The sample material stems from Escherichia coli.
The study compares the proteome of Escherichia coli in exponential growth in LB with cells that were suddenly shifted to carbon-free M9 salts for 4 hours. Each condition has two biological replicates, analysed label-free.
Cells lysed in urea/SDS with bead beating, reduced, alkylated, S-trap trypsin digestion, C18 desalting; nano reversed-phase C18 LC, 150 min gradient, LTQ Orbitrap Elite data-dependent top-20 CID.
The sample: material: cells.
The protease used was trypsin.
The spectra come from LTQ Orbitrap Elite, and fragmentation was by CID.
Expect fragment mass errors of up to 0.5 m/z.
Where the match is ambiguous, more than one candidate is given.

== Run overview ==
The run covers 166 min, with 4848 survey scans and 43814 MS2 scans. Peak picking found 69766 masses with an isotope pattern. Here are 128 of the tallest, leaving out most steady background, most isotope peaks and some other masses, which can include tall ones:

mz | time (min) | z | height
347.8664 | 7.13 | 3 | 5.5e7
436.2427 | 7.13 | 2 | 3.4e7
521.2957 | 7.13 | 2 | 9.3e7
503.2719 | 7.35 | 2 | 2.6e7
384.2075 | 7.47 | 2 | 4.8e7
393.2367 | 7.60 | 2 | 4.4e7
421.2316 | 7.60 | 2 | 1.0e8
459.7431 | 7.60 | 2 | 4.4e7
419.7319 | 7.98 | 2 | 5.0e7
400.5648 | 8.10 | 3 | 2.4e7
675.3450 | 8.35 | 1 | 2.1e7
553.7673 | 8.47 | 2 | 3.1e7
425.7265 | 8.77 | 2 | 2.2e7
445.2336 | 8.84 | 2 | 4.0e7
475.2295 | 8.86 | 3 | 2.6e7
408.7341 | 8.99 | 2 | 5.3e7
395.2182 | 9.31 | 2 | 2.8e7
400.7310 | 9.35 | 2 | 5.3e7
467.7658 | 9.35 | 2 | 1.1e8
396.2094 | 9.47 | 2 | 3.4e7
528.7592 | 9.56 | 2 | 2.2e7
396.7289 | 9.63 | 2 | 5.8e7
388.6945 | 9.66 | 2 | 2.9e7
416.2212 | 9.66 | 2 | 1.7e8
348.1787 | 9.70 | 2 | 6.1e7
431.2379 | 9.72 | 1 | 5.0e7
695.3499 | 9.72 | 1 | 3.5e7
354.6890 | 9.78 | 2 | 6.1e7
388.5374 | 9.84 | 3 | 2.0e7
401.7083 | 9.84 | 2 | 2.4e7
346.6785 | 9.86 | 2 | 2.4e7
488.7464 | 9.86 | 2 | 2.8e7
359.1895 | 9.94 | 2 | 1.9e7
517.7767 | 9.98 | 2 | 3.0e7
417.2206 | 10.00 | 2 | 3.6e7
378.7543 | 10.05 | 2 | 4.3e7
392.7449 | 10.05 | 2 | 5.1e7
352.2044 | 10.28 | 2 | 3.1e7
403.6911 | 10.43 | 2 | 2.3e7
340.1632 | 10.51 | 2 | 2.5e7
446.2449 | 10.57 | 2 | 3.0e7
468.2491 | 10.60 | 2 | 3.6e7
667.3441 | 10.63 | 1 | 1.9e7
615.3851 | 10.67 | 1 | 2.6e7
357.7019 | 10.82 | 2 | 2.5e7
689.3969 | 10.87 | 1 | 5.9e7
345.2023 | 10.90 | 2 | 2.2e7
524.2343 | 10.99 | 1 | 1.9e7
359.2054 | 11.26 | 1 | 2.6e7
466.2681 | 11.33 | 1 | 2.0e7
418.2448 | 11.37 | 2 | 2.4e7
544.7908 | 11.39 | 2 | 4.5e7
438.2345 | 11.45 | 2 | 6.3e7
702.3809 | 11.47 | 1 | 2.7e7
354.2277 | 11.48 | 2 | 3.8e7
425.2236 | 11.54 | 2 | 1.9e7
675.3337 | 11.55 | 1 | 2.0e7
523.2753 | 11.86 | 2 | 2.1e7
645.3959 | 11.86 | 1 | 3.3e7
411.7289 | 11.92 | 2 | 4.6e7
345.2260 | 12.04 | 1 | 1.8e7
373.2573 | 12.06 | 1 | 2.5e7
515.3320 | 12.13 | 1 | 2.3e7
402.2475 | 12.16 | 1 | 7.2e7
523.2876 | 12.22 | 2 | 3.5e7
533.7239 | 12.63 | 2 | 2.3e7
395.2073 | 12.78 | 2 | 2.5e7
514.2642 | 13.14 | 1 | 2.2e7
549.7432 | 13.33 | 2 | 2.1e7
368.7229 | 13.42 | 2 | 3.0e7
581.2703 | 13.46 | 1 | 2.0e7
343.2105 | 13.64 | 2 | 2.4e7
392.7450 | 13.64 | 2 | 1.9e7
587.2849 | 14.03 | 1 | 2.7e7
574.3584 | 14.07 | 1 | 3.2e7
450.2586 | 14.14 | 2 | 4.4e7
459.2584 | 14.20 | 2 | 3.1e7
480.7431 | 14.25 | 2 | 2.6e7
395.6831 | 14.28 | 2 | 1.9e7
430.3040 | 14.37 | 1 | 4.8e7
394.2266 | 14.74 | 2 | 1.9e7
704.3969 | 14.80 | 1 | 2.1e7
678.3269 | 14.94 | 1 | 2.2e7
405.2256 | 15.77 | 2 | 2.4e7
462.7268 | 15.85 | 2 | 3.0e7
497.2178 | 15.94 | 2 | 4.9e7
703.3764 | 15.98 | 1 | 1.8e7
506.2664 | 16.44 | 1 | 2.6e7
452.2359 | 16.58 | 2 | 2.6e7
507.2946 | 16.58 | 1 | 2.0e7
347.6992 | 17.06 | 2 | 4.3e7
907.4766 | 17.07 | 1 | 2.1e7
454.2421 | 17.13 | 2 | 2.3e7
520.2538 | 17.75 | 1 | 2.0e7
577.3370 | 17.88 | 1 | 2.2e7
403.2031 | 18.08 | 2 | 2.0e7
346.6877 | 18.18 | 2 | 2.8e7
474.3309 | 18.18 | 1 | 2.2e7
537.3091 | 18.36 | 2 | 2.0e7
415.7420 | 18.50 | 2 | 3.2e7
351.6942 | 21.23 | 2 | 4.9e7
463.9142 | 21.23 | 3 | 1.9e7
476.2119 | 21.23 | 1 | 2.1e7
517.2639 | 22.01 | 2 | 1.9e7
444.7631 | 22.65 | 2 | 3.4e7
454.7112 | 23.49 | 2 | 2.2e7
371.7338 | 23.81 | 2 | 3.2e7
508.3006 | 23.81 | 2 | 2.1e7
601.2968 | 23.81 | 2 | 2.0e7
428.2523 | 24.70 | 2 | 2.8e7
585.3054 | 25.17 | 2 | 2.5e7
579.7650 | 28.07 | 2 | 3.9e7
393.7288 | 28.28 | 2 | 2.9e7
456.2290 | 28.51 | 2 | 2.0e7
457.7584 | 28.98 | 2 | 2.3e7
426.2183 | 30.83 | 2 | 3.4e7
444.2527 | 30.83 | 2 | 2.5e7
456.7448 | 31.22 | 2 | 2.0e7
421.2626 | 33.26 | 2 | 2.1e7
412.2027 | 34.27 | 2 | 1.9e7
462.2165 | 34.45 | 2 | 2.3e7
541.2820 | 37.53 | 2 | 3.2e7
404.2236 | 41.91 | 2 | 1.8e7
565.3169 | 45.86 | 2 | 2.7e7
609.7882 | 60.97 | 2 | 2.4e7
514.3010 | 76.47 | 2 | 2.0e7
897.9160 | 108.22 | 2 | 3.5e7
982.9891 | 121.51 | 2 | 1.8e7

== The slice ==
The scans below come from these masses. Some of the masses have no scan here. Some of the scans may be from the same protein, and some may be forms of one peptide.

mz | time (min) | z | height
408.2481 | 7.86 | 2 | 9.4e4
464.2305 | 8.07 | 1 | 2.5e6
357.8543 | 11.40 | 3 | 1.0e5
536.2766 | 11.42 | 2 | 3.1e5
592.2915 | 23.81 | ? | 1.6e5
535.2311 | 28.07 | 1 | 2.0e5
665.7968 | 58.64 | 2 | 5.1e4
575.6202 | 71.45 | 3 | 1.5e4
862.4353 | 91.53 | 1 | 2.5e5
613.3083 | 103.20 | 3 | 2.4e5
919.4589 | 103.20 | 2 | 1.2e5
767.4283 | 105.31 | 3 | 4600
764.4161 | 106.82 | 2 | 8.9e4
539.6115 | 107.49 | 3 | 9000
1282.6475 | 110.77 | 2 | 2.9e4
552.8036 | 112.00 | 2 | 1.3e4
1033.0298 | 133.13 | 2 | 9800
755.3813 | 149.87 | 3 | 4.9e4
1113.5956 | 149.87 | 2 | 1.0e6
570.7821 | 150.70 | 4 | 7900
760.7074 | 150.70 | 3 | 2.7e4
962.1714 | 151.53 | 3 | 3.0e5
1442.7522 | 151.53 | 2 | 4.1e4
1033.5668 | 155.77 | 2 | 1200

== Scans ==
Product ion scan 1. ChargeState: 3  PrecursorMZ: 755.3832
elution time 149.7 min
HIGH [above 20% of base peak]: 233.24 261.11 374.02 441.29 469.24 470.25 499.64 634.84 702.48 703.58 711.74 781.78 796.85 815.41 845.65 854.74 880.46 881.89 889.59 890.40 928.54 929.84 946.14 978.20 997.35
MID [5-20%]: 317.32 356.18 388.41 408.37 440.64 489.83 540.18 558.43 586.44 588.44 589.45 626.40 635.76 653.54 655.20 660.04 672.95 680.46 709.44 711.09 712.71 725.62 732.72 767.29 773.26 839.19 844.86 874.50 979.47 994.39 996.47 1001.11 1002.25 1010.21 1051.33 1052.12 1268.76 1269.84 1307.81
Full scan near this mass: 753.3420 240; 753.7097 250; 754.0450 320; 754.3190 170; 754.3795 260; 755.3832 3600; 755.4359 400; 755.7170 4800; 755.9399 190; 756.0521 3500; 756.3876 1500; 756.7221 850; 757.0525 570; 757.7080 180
Rank 1: EMLIADGIDPNELLNSLAAVK with a potassium ion in place of a proton (+37.956 Da) (unlocalised) (prob. 90%)
Source protein: DNA-binding protein H-NS (hns, P0ACG0)
Peak identities: 317.32 (y3) | 388.41 (y4) | 588.44 (y6) | 702.48 (y7) | 815.41 (y8) | 408.37 (y8 2+) | 928.54 (y9) | 586.44 (y11 2+) | 1268.76 (y12) | 634.84 (y12 2+) | 711.74 (y13 2+) | 796.85 (y15 2+) | 889.59 (y17 2+) | 946.14 (y18 2+) | 261.11 (b2) | 374.02 (b3) | 558.43 (b5) | 996.47 (b9) | 725.62 (b13 2+) | 781.78 (b14 2+) | 839.19 (b15 2+) | 1010.21 (b19 2+) | 880.46 (y17-H2O 2+) | 356.18 (b3-H2O) | 469.24 (b4-H2O) | 540.18 (b5-H2O) | 655.20 (b6-H2O) | 1001.11 (b19-H2O 2+) | 703.58 (y7 iso1) | 1269.84 (y12 iso1)

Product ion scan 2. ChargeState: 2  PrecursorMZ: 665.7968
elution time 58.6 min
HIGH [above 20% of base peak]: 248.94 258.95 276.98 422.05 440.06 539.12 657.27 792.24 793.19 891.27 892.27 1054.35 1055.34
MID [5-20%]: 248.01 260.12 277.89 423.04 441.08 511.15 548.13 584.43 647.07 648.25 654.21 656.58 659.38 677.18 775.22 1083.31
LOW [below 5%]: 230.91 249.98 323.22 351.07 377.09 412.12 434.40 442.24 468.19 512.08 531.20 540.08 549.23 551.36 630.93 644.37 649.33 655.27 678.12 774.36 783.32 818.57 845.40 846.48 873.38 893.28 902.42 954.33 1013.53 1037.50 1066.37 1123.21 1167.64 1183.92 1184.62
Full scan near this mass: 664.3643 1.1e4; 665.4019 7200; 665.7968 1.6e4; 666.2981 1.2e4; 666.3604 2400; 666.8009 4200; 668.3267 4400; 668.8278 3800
Rank 1: [+26.0157]-YSYVDENGETK (prob. 85%); or something else (prob. 15%)
Source protein: DNA-binding protein H-NS (hns, P0ACG0)
Peak identities: 248.01 (y2) | 377.09 (y3) | 548.13 (y5) | 677.18 (y6) | 792.24 (y7) | 891.27 (y8) | 1054.35 (y9) | 276.98 (b2) | 440.06 (b3) | 539.12 (b4) | 654.21 (b5) | 783.32 (b6) | 954.33 (b8) | 1083.31 (b9) | 531.20 (y5-NH3) | 775.22 (y7-NH3) | 258.95 (b2-H2O) | 422.05 (b3-H2O) | 1066.37 (b9-NH3) | 248.94 (a2) | 412.12 (a3) | 511.15 (a4) | 656.58 (precursor-H2O 2+) | 423.04 (b3-H2O iso1) | 441.08 (b3 iso1) | 540.08 (b4 iso1) | 549.23 (y5 iso1) | 655.27 (b5 iso1) | 678.12 (y6 iso1) | 793.19 (y7 iso1) | 892.27 (y8 iso1) | 1055.34 (y9 iso1)

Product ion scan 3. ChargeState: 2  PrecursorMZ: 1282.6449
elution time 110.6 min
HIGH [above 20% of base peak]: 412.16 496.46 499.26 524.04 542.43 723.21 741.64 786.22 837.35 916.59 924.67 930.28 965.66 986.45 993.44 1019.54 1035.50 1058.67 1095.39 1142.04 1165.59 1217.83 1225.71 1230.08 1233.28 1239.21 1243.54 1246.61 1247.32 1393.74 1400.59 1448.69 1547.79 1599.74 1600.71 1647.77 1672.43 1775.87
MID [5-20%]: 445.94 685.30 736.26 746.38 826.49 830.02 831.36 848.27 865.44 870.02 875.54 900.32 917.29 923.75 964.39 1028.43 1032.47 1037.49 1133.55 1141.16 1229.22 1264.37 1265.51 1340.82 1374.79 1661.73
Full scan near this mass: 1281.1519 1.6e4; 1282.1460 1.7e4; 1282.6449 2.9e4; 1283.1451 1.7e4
Rank 1: no peptide assigned

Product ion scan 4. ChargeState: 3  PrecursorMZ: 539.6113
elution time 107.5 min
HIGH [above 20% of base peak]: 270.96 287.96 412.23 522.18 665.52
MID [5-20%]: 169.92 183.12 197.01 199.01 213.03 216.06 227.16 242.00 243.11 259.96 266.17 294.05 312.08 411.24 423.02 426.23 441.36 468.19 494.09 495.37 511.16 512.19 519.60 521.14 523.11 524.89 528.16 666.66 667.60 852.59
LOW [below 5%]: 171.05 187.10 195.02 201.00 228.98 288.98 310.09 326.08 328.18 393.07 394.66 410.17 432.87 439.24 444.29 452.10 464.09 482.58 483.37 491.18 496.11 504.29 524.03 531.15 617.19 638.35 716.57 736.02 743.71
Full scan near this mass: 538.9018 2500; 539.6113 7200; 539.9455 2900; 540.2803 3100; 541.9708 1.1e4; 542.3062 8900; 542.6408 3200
Rank 1: WTPDDEMVLNKLR (prob. 85%); or something else (prob. 15%)
Source protein: GTPase Era (era, P58070)
Peak identities: 512.19 (y4-H2O) | 287.96 (y2 or b2) | 665.52 (y11 2+ or b11 2+)

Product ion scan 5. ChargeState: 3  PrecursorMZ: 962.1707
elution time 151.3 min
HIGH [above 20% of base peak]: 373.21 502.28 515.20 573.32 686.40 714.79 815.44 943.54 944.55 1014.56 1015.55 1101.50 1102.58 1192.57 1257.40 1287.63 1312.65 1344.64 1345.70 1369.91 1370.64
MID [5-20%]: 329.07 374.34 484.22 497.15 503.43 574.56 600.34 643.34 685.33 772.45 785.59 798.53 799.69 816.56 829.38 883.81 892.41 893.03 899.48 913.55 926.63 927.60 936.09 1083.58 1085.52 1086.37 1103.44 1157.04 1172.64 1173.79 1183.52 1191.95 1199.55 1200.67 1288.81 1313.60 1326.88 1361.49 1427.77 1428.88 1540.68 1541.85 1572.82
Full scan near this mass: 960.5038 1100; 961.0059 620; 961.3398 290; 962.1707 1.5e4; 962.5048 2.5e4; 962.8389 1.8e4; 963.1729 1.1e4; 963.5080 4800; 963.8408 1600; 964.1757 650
Rank 1: SVNDVKADEQILDIGDASAQELAEILK (prob. 99%)
Source protein: Phosphoglycerate kinase (pgk, P0A799)
Peak identities: 373.21 (y3) | 502.28 (y4) | 573.32 (y5) | 686.40 (y6) | 815.44 (y7) | 943.54 (y8) | 1014.56 (y9) | 1101.50 (y10) | 1172.64 (y11) | 1287.63 (y12) | 1344.64 (y13) | 1572.82 (y15) | 515.20 (b5) | 643.34 (b6) | 829.38 (b8) | 1199.55 (b11) | 600.34 (b11 2+) | 1312.65 (b12) | 1427.77 (b13) | 714.79 (b13 2+) | 1540.68 (b14) | 892.41 (b17 2+) | 936.09 (b18 2+) | 1157.04 (b22 2+) | 1192.57 (b23 2+) | 1369.91 (b26 2+) | 484.22 (y4-H2O) | 1083.58 (y10-H2O) | 497.15 (b5-H2O) | 1086.37 (b10 or y20 2+) | 374.34 (y3 iso1) | 503.43 (y4 iso1) | 816.56 (y7 iso1) | 944.55 (y8 iso1) | 1015.55 (y9 iso1) | 1102.58 (y10 iso1) | 1173.79 (y11 iso1) | 1200.67 (b11 iso1) | 1288.81 (y12 iso1) | 1313.60 (b12 iso1) | 1345.70 (y13 iso1) | 1428.88 (b13 iso1) | 1541.85 (b14 iso1)

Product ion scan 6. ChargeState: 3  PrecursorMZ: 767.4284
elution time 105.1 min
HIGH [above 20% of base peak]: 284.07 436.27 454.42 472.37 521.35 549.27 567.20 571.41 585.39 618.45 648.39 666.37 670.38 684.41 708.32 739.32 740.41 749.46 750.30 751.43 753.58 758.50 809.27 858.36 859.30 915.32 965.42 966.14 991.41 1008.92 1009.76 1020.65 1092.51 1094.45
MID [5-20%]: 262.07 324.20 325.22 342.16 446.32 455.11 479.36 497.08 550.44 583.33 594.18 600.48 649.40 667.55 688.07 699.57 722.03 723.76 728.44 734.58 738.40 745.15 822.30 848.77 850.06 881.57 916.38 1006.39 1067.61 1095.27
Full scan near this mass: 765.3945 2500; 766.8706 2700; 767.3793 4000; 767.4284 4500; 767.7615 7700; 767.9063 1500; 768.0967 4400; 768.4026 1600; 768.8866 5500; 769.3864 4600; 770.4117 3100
Rank 1: IGLSTLVSVNTTNRDGQVLANK (prob. 90%)
Source protein: Multidrug export protein EmrA (emrA, P27303)
Peak identities: 809.27 (y15 2+) | 858.36 (y16 2+) | 915.32 (y17 2+) | 965.42 (y18 2+) | 1008.92 (y19 2+) | 1094.45 (y21 2+) | 284.07 (b3) | 472.37 (b5) | 585.39 (b6) | 684.41 (b7) | 594.18 (b12 2+) | 1020.65 (b20 2+) | 666.37 (b7-H2O) | 667.55 (b7-H2O iso1)

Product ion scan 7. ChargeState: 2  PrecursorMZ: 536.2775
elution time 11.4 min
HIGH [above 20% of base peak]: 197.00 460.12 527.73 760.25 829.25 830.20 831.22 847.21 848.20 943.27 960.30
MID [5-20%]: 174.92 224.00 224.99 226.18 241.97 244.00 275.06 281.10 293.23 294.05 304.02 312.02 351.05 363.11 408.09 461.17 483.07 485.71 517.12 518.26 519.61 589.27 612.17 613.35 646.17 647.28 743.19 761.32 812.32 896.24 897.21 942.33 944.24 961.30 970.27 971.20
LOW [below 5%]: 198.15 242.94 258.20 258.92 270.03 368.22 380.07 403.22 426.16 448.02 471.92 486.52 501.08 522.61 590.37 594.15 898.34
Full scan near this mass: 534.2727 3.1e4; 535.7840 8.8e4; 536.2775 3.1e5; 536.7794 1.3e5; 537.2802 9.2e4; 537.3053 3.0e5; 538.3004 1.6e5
Rank 1: VNDPKVDER (prob. 95%)
Source protein: Glutamine transport ATP-binding protein GlnQ (glnQ, P10346)
Peak identities: 174.92 (y1) | 304.02 (y2) | 518.26 (y4) | 646.17 (y5) | 743.19 (y6) | 426.16 (b4) | 897.21 (b8) | 501.08 (y4-NH3) | 197.00 (b2-NH3) | 312.02 (b3-NH3) | 408.09 (b4-H2O) | 647.28 (y5 iso1) | 898.34 (b8 iso1)

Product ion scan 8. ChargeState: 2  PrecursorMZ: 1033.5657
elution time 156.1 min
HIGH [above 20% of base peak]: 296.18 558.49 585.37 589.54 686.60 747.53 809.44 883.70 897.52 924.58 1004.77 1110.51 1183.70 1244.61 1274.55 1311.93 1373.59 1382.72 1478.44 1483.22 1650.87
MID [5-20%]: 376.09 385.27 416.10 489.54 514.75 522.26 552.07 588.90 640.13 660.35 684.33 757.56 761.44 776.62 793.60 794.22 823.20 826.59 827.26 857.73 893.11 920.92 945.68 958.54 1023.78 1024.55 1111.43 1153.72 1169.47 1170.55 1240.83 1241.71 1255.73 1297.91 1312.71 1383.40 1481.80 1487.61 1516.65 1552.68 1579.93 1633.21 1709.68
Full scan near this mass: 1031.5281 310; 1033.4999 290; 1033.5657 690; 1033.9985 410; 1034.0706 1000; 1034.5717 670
Rank 1: SGIQLAELDELAAAVAELPR (prob. 90%)
Source protein: Pyridoxal phosphate homeostasis protein (yggS, P67082)
Peak identities: 385.27 (y3) | 585.37 (y5) | 684.33 (y6) | 826.59 (y8) | 897.52 (y9) | 1169.47 (b11) | 1240.83 (b12) | 1311.93 (b13) | 1382.72 (b14) | 1481.80 (b15) | 1552.68 (b16) | 809.44 (y8-NH3) | 1024.55 (precursor-H2O 2+) | 1241.71 (b12 iso1)

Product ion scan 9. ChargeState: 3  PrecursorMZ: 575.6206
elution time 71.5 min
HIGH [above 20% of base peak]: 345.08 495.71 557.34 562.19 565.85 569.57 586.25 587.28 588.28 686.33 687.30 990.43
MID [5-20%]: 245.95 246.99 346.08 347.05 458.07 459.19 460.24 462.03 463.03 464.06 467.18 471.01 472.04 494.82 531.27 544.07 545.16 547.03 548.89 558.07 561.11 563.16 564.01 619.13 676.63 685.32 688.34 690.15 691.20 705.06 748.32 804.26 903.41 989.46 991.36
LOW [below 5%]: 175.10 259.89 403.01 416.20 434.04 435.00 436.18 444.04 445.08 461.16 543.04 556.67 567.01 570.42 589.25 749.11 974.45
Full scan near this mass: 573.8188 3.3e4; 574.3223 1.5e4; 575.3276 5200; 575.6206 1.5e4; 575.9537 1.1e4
Rank 1: QAPQHEDALM[+15.9949]TLAQR (prob. 95%)
Source protein: Trehalose-6-phosphate phosphatase (otsB, P31678)
Peak identities: 175.10 (y1) | 562.19 (b5) | 691.20 (b6) | 990.43 (b9) | 495.71 (b9 2+) | 545.16 (b5-NH3) | 991.36 (b9 iso1)

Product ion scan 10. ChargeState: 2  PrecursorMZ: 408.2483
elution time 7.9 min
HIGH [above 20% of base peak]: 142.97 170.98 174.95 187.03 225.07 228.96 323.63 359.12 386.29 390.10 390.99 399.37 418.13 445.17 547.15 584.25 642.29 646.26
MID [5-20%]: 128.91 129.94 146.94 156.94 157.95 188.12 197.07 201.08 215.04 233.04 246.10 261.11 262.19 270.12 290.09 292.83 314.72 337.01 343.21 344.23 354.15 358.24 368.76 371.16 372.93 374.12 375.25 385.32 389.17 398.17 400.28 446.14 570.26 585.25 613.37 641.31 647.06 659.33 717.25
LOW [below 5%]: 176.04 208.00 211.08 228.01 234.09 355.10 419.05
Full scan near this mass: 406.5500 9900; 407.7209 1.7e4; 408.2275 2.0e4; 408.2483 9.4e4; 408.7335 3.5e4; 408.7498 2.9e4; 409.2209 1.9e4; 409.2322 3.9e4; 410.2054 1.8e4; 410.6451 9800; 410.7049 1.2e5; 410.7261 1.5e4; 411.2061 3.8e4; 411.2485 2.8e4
Rank 1: TLRAQAR (prob. 98%)
Source protein: DNA-binding protein H-NS (hns, P0ACG0)
Peak identities: 174.95 (y1) | 246.10 (y2) | 374.12 (y3) | 445.17 (y4) | 215.04 (b2) | 371.16 (b3) | 570.26 (b5) | 641.31 (b6) | 157.95 (y1-NH3) | 228.01 (y2-H2O) | 584.25 (y5-NH3) | 197.07 (b2-H2O) | 354.15 (b3-NH3) | 187.03 (a2) | 343.21 (a3) | 613.37 (a6) | 399.37 (precursor-H2O 2+) | 446.14 (y4 iso1)

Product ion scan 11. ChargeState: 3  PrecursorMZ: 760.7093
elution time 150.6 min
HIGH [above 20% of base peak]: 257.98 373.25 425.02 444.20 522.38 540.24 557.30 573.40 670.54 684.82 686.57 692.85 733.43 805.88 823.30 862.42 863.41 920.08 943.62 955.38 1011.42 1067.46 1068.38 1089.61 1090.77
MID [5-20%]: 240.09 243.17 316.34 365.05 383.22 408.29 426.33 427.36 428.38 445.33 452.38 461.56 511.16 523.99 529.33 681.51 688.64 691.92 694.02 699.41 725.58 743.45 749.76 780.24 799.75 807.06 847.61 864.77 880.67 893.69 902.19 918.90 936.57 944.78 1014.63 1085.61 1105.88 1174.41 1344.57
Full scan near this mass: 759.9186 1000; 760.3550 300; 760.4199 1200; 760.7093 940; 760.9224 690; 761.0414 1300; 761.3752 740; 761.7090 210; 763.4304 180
Against scan 5, the neutral mass is about 604.38 Da lighter. Recurring here: scan 5's y3, y5, y6, y8, y9 and y13. Shifted by that mass, divided by the ion's charge: scan 5's b13 to 823.30 (b7 here), b14 to 936.57 (b8 here), b26 2+ to 1067.46 (b20 2+ here).
Rank 1: ADEQILDIGDASAQELAEILK, carrying a potassium ion in place of a proton (+37.956 Da) at an undetermined site (prob. 90%)
Source protein: Phosphoglycerate kinase (pgk, P0A799)
Peak identities: 373.25 (y3) | 573.40 (y5) | 686.57 (y6) | 408.29 (y7 2+) | 943.62 (y8) | 1014.63 (y9) | 1344.57 (y13) | 805.88 (y15 2+) | 862.42 (y16 2+) | 918.90 (y17 2+) | 316.34 (b3) | 444.20 (b4) | 557.30 (b5) | 670.54 (b6) | 823.30 (b7) | 936.57 (b8) | 733.43 (b14 2+) | 1011.42 (b19 2+) | 1067.46 (b20 2+) | 243.17 (y2-NH3) | 540.24 (b5-NH3) | 529.33 (a5) | 944.78 (y8 iso1)

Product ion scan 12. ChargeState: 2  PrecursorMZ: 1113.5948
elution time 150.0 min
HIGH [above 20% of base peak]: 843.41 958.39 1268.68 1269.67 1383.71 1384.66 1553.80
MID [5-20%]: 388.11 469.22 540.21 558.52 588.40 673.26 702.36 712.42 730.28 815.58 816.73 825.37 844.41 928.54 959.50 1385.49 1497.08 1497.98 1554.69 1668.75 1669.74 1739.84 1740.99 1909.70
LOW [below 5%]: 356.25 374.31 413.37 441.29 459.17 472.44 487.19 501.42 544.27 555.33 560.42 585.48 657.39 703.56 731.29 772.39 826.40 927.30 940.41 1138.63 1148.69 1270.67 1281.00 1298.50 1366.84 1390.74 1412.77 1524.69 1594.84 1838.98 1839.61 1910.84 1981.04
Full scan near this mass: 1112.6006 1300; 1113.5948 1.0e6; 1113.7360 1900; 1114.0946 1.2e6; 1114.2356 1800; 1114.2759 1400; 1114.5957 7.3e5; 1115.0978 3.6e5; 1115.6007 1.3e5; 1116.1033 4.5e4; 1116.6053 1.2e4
Compared with scan 1, this peptide measures about 37.95 Da lighter. The peaks in common include that scan's y4, y6, y7, y8, y9 and y12. Shifted by that mass: that scan's b9 to 958.39.
Rank 1: EMLIADGIDPNELLNSLAAVK (prob. 99%)
Source protein: DNA-binding protein H-NS (hns, P0ACG0)
Peak identities: 388.11 (y4) | 501.42 (y5) | 588.40 (y6) | 702.36 (y7) | 815.58 (y8) | 928.54 (y9) | 1268.68 (y12) | 1383.71 (y13) | 1553.80 (y15) | 1668.75 (y16) | 1739.84 (y17) | 487.19 (b4) | 673.26 (b6) | 730.28 (b7) | 843.41 (b8) | 958.39 (b9) | 1298.50 (b12) | 1524.69 (b14) | 1838.98 (b17) | 1981.04 (b19) | 356.25 (b3-H2O) | 469.22 (b4-H2O) | 540.21 (b5-H2O) | 712.42 (b7-H2O) | 825.37 (b8-H2O) | 940.41 (b9-H2O) | 459.17 (a4) | 703.56 (y7 iso1) | 731.29 (b7 iso1) | 816.73 (y8 iso1) | 826.40 (b8-H2O iso1) | 844.41 (b8 iso1) | 959.50 (b9 iso1) | 1269.67 (y12 iso1) | 1384.66 (y13 iso1) | 1554.69 (y15 iso1) | 1669.74 (y16 iso1) | 1740.99 (y17 iso1)

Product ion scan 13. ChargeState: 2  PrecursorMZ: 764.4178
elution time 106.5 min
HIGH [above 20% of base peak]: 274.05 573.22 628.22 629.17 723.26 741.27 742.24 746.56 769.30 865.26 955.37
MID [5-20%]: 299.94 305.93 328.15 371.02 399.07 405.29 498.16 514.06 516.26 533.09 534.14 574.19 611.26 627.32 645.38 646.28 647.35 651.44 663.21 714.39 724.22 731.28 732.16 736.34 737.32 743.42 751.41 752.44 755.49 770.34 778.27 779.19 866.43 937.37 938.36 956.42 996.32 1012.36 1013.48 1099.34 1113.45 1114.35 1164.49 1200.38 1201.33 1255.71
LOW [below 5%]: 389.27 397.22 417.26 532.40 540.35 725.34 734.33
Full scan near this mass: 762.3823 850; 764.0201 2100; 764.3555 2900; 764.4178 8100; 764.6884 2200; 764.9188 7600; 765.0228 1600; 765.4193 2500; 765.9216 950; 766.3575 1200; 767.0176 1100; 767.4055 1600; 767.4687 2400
Rank 1: LLTTCNIPVPSDVR (prob. 99%)
Source protein: Phosphoglycerate kinase (pgk, P0A799)
Peak identities: 274.05 (y2) | 389.27 (y3) | 573.22 (y5) | 769.30 (y7) | 996.32 (y9) | 1099.34 (y10) | 1200.38 (y11) | 651.44 (y12 2+) | 328.15 (b3) | 646.28 (b6) | 955.37 (b9) | 371.02 (y3-H2O) | 751.41 (y7-H2O) | 514.06 (b5-H2O) | 628.22 (b6-H2O) | 629.17 (b6-NH3) | 741.27 (b7-H2O) | 937.37 (b9-H2O) | 731.28 (a7) | 755.49 (precursor-H2O 2+) | 574.19 (y5 iso1) | 647.35 (b6 iso1) | 770.34 (y7 iso1) | 956.42 (b9 iso1) | 1201.33 (y11 iso1)

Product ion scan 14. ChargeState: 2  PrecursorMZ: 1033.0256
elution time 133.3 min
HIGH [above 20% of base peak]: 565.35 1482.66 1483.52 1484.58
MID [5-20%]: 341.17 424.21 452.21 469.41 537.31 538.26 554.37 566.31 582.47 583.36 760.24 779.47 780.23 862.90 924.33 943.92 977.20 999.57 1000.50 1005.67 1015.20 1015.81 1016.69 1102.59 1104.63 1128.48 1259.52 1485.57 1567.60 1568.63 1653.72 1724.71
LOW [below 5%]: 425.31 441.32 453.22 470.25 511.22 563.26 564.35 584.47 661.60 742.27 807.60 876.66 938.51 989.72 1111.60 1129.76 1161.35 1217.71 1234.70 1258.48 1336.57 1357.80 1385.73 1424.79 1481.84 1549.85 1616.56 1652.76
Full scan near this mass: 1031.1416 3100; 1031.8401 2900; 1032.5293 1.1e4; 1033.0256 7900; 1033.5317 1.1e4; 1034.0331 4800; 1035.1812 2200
Rank 1: NIIAGLPGAEEGYTLDQ[+0.9840]FR (prob. 85%); or something else (prob. 15%)
Source protein: Mannonate dehydratase (uxuA, Q8XEG9)
Peak identities: 1000.50 (y8) | 1258.48 (y10) | 1483.52 (y13) | 1653.72 (y15) | 1724.71 (y16) | 862.90 (y16 2+) | 341.17 (b3) | 469.41 (b5) | 582.47 (b6) | 807.60 (b9) | 1111.60 (y9-H2O) | 452.21 (b5-NH3) | 564.35 (b6-H2O) | 1104.63 (b12-H2O) | 1481.84 (b15-H2O) | 1482.66 (b15-NH3) | 441.32 (a5) | 554.37 (a6) | 779.47 (a9) | 565.35 (b6-NH3 or y9 2+) | 583.36 (b6 iso1) | 1484.58 (y13 iso1)

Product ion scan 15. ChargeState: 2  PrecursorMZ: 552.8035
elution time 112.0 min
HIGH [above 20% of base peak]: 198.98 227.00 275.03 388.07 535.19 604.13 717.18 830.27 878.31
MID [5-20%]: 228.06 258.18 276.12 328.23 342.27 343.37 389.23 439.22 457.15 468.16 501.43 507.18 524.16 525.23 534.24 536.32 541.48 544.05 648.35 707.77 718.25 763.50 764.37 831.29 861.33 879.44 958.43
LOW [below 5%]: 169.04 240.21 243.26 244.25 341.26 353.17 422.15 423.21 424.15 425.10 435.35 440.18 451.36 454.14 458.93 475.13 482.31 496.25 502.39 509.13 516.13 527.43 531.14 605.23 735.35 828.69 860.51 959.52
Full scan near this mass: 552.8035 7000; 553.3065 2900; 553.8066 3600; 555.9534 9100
Rank 1: [+26.0157]-SLDDFLIKQ (prob. 80%); or something else (prob. 20%)
Source protein: DNA-binding protein H-NS (hns, P0ACG0), if the peptide is right
Peak identities: 275.03 (y2) | 388.07 (y3) | 648.35 (y5) | 763.50 (y6) | 878.31 (y7) | 496.25 (y8 2+) | 227.00 (b2) | 457.15 (b4) | 604.13 (b5) | 717.18 (b6) | 830.27 (b7) | 958.43 (b8) | 861.33 (y7-NH3) | 198.98 (a2) | 389.23 (y3 iso1) | 605.23 (b5 iso1) | 718.25 (b6 iso1) | 764.37 (y6 iso1) | 831.29 (b7 iso1) | 879.44 (y7 iso1) | 959.52 (b8 iso1)

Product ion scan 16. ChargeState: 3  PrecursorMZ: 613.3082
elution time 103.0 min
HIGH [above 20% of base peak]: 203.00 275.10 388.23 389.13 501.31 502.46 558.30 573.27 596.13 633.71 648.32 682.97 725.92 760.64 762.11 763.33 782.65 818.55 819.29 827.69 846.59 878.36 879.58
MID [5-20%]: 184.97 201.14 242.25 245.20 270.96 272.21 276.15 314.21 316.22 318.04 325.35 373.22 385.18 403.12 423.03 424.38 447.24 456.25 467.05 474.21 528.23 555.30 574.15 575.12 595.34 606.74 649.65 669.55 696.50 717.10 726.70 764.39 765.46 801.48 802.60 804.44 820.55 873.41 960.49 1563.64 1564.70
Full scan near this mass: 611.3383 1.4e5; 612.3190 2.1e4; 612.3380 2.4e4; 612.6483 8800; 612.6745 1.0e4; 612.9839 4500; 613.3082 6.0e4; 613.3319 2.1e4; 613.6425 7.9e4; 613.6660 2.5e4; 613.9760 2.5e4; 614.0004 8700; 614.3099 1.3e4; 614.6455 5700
Rank 1: AMDEQGKSLDDFLIKQ (prob. 99%)
Source protein: DNA-binding protein H-NS (hns, P0ACG0)
Peak identities: 275.10 (y2) | 388.23 (y3) | 501.31 (y4) | 648.32 (y5) | 763.33 (y6) | 878.36 (y7) | 403.12 (y10 3+) | 696.50 (y12 2+) | 760.64 (y13 2+) | 818.55 (y14 2+) | 203.00 (b2) | 318.04 (b3) | 575.12 (b5) | 424.38 (b8 2+) | 960.49 (b9) | 596.13 (b11 2+) | 669.55 (b12 2+) | 725.92 (b13 2+) | 1563.64 (b14) | 782.65 (b14 2+) | 846.59 (b15 2+) | 184.97 (b2-H2O) | 389.13 (y3 iso1) | 502.46 (y4 iso1) | 764.39 (y6 iso1) | 1564.70 (b14 iso1)

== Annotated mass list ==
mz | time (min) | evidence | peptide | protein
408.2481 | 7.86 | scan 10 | TLRAQAR | hns
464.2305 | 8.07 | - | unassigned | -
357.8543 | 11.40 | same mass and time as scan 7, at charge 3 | VNDPKVDER | glnQ
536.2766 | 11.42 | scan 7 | VNDPKVDER | glnQ
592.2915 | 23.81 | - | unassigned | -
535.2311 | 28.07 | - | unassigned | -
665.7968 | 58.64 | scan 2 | [+26.0157]-YSYVDENGETK | hns
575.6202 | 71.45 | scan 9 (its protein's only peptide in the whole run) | QAPQHEDALM[+15.9949]TLAQR | otsB (rests on one peptide)
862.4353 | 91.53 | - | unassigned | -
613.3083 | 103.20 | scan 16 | AMDEQGKSLDDFLIKQ | hns
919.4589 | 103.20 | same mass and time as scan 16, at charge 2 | AMDEQGKSLDDFLIKQ | hns
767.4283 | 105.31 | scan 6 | IGLSTLVSVNTTNRDGQVLANK | emrA
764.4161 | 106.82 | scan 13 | LLTTCNIPVPSDVR | pgk
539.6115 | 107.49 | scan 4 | WTPDDEMVLNKLR | era
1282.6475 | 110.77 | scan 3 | unassigned | -
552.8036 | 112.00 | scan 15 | [+26.0157]-SLDDFLIKQ (uncertain) | hns, if the peptide is right
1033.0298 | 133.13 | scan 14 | NIIAGLPGAEEGYTLDQ[+0.9840]FR | uxuA
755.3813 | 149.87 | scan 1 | EMLIADGIDPNELLNSLAAVK plus a potassium ion in place of a proton (+37.956 Da), site not determined | hns
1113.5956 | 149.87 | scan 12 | EMLIADGIDPNELLNSLAAVK | hns
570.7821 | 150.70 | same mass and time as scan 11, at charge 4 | ADEQILDIGDASAQELAEILK and a potassium ion in place of a proton (+37.956 Da), position not fixed by the fragments | pgk
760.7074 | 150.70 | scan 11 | ADEQILDIGDASAQELAEILK + a potassium ion in place of a proton (+37.956 Da) (site open) | pgk
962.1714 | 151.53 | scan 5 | SVNDVKADEQILDIGDASAQELAEILK | pgk
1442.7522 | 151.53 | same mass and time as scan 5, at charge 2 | SVNDVKADEQILDIGDASAQELAEILK | pgk
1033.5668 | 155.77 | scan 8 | SGIQLAELDELAAAVAELPR | yggS

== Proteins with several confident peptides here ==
- Scans 1, 2, 10, 12 and 16: 4 peptides of DNA-binding protein H-NS (hns, P0ACG0). These scans cover residues 13-19, 63-83, 97-107 and 122-137 of its 137 residues. Scan 15 may belong here too.
- Scans 5, 11 and 13: 3 peptides of Phosphoglycerate kinase (pgk, P0A799). These scans cover residues 245-258 and 273-299 of its 387 residues.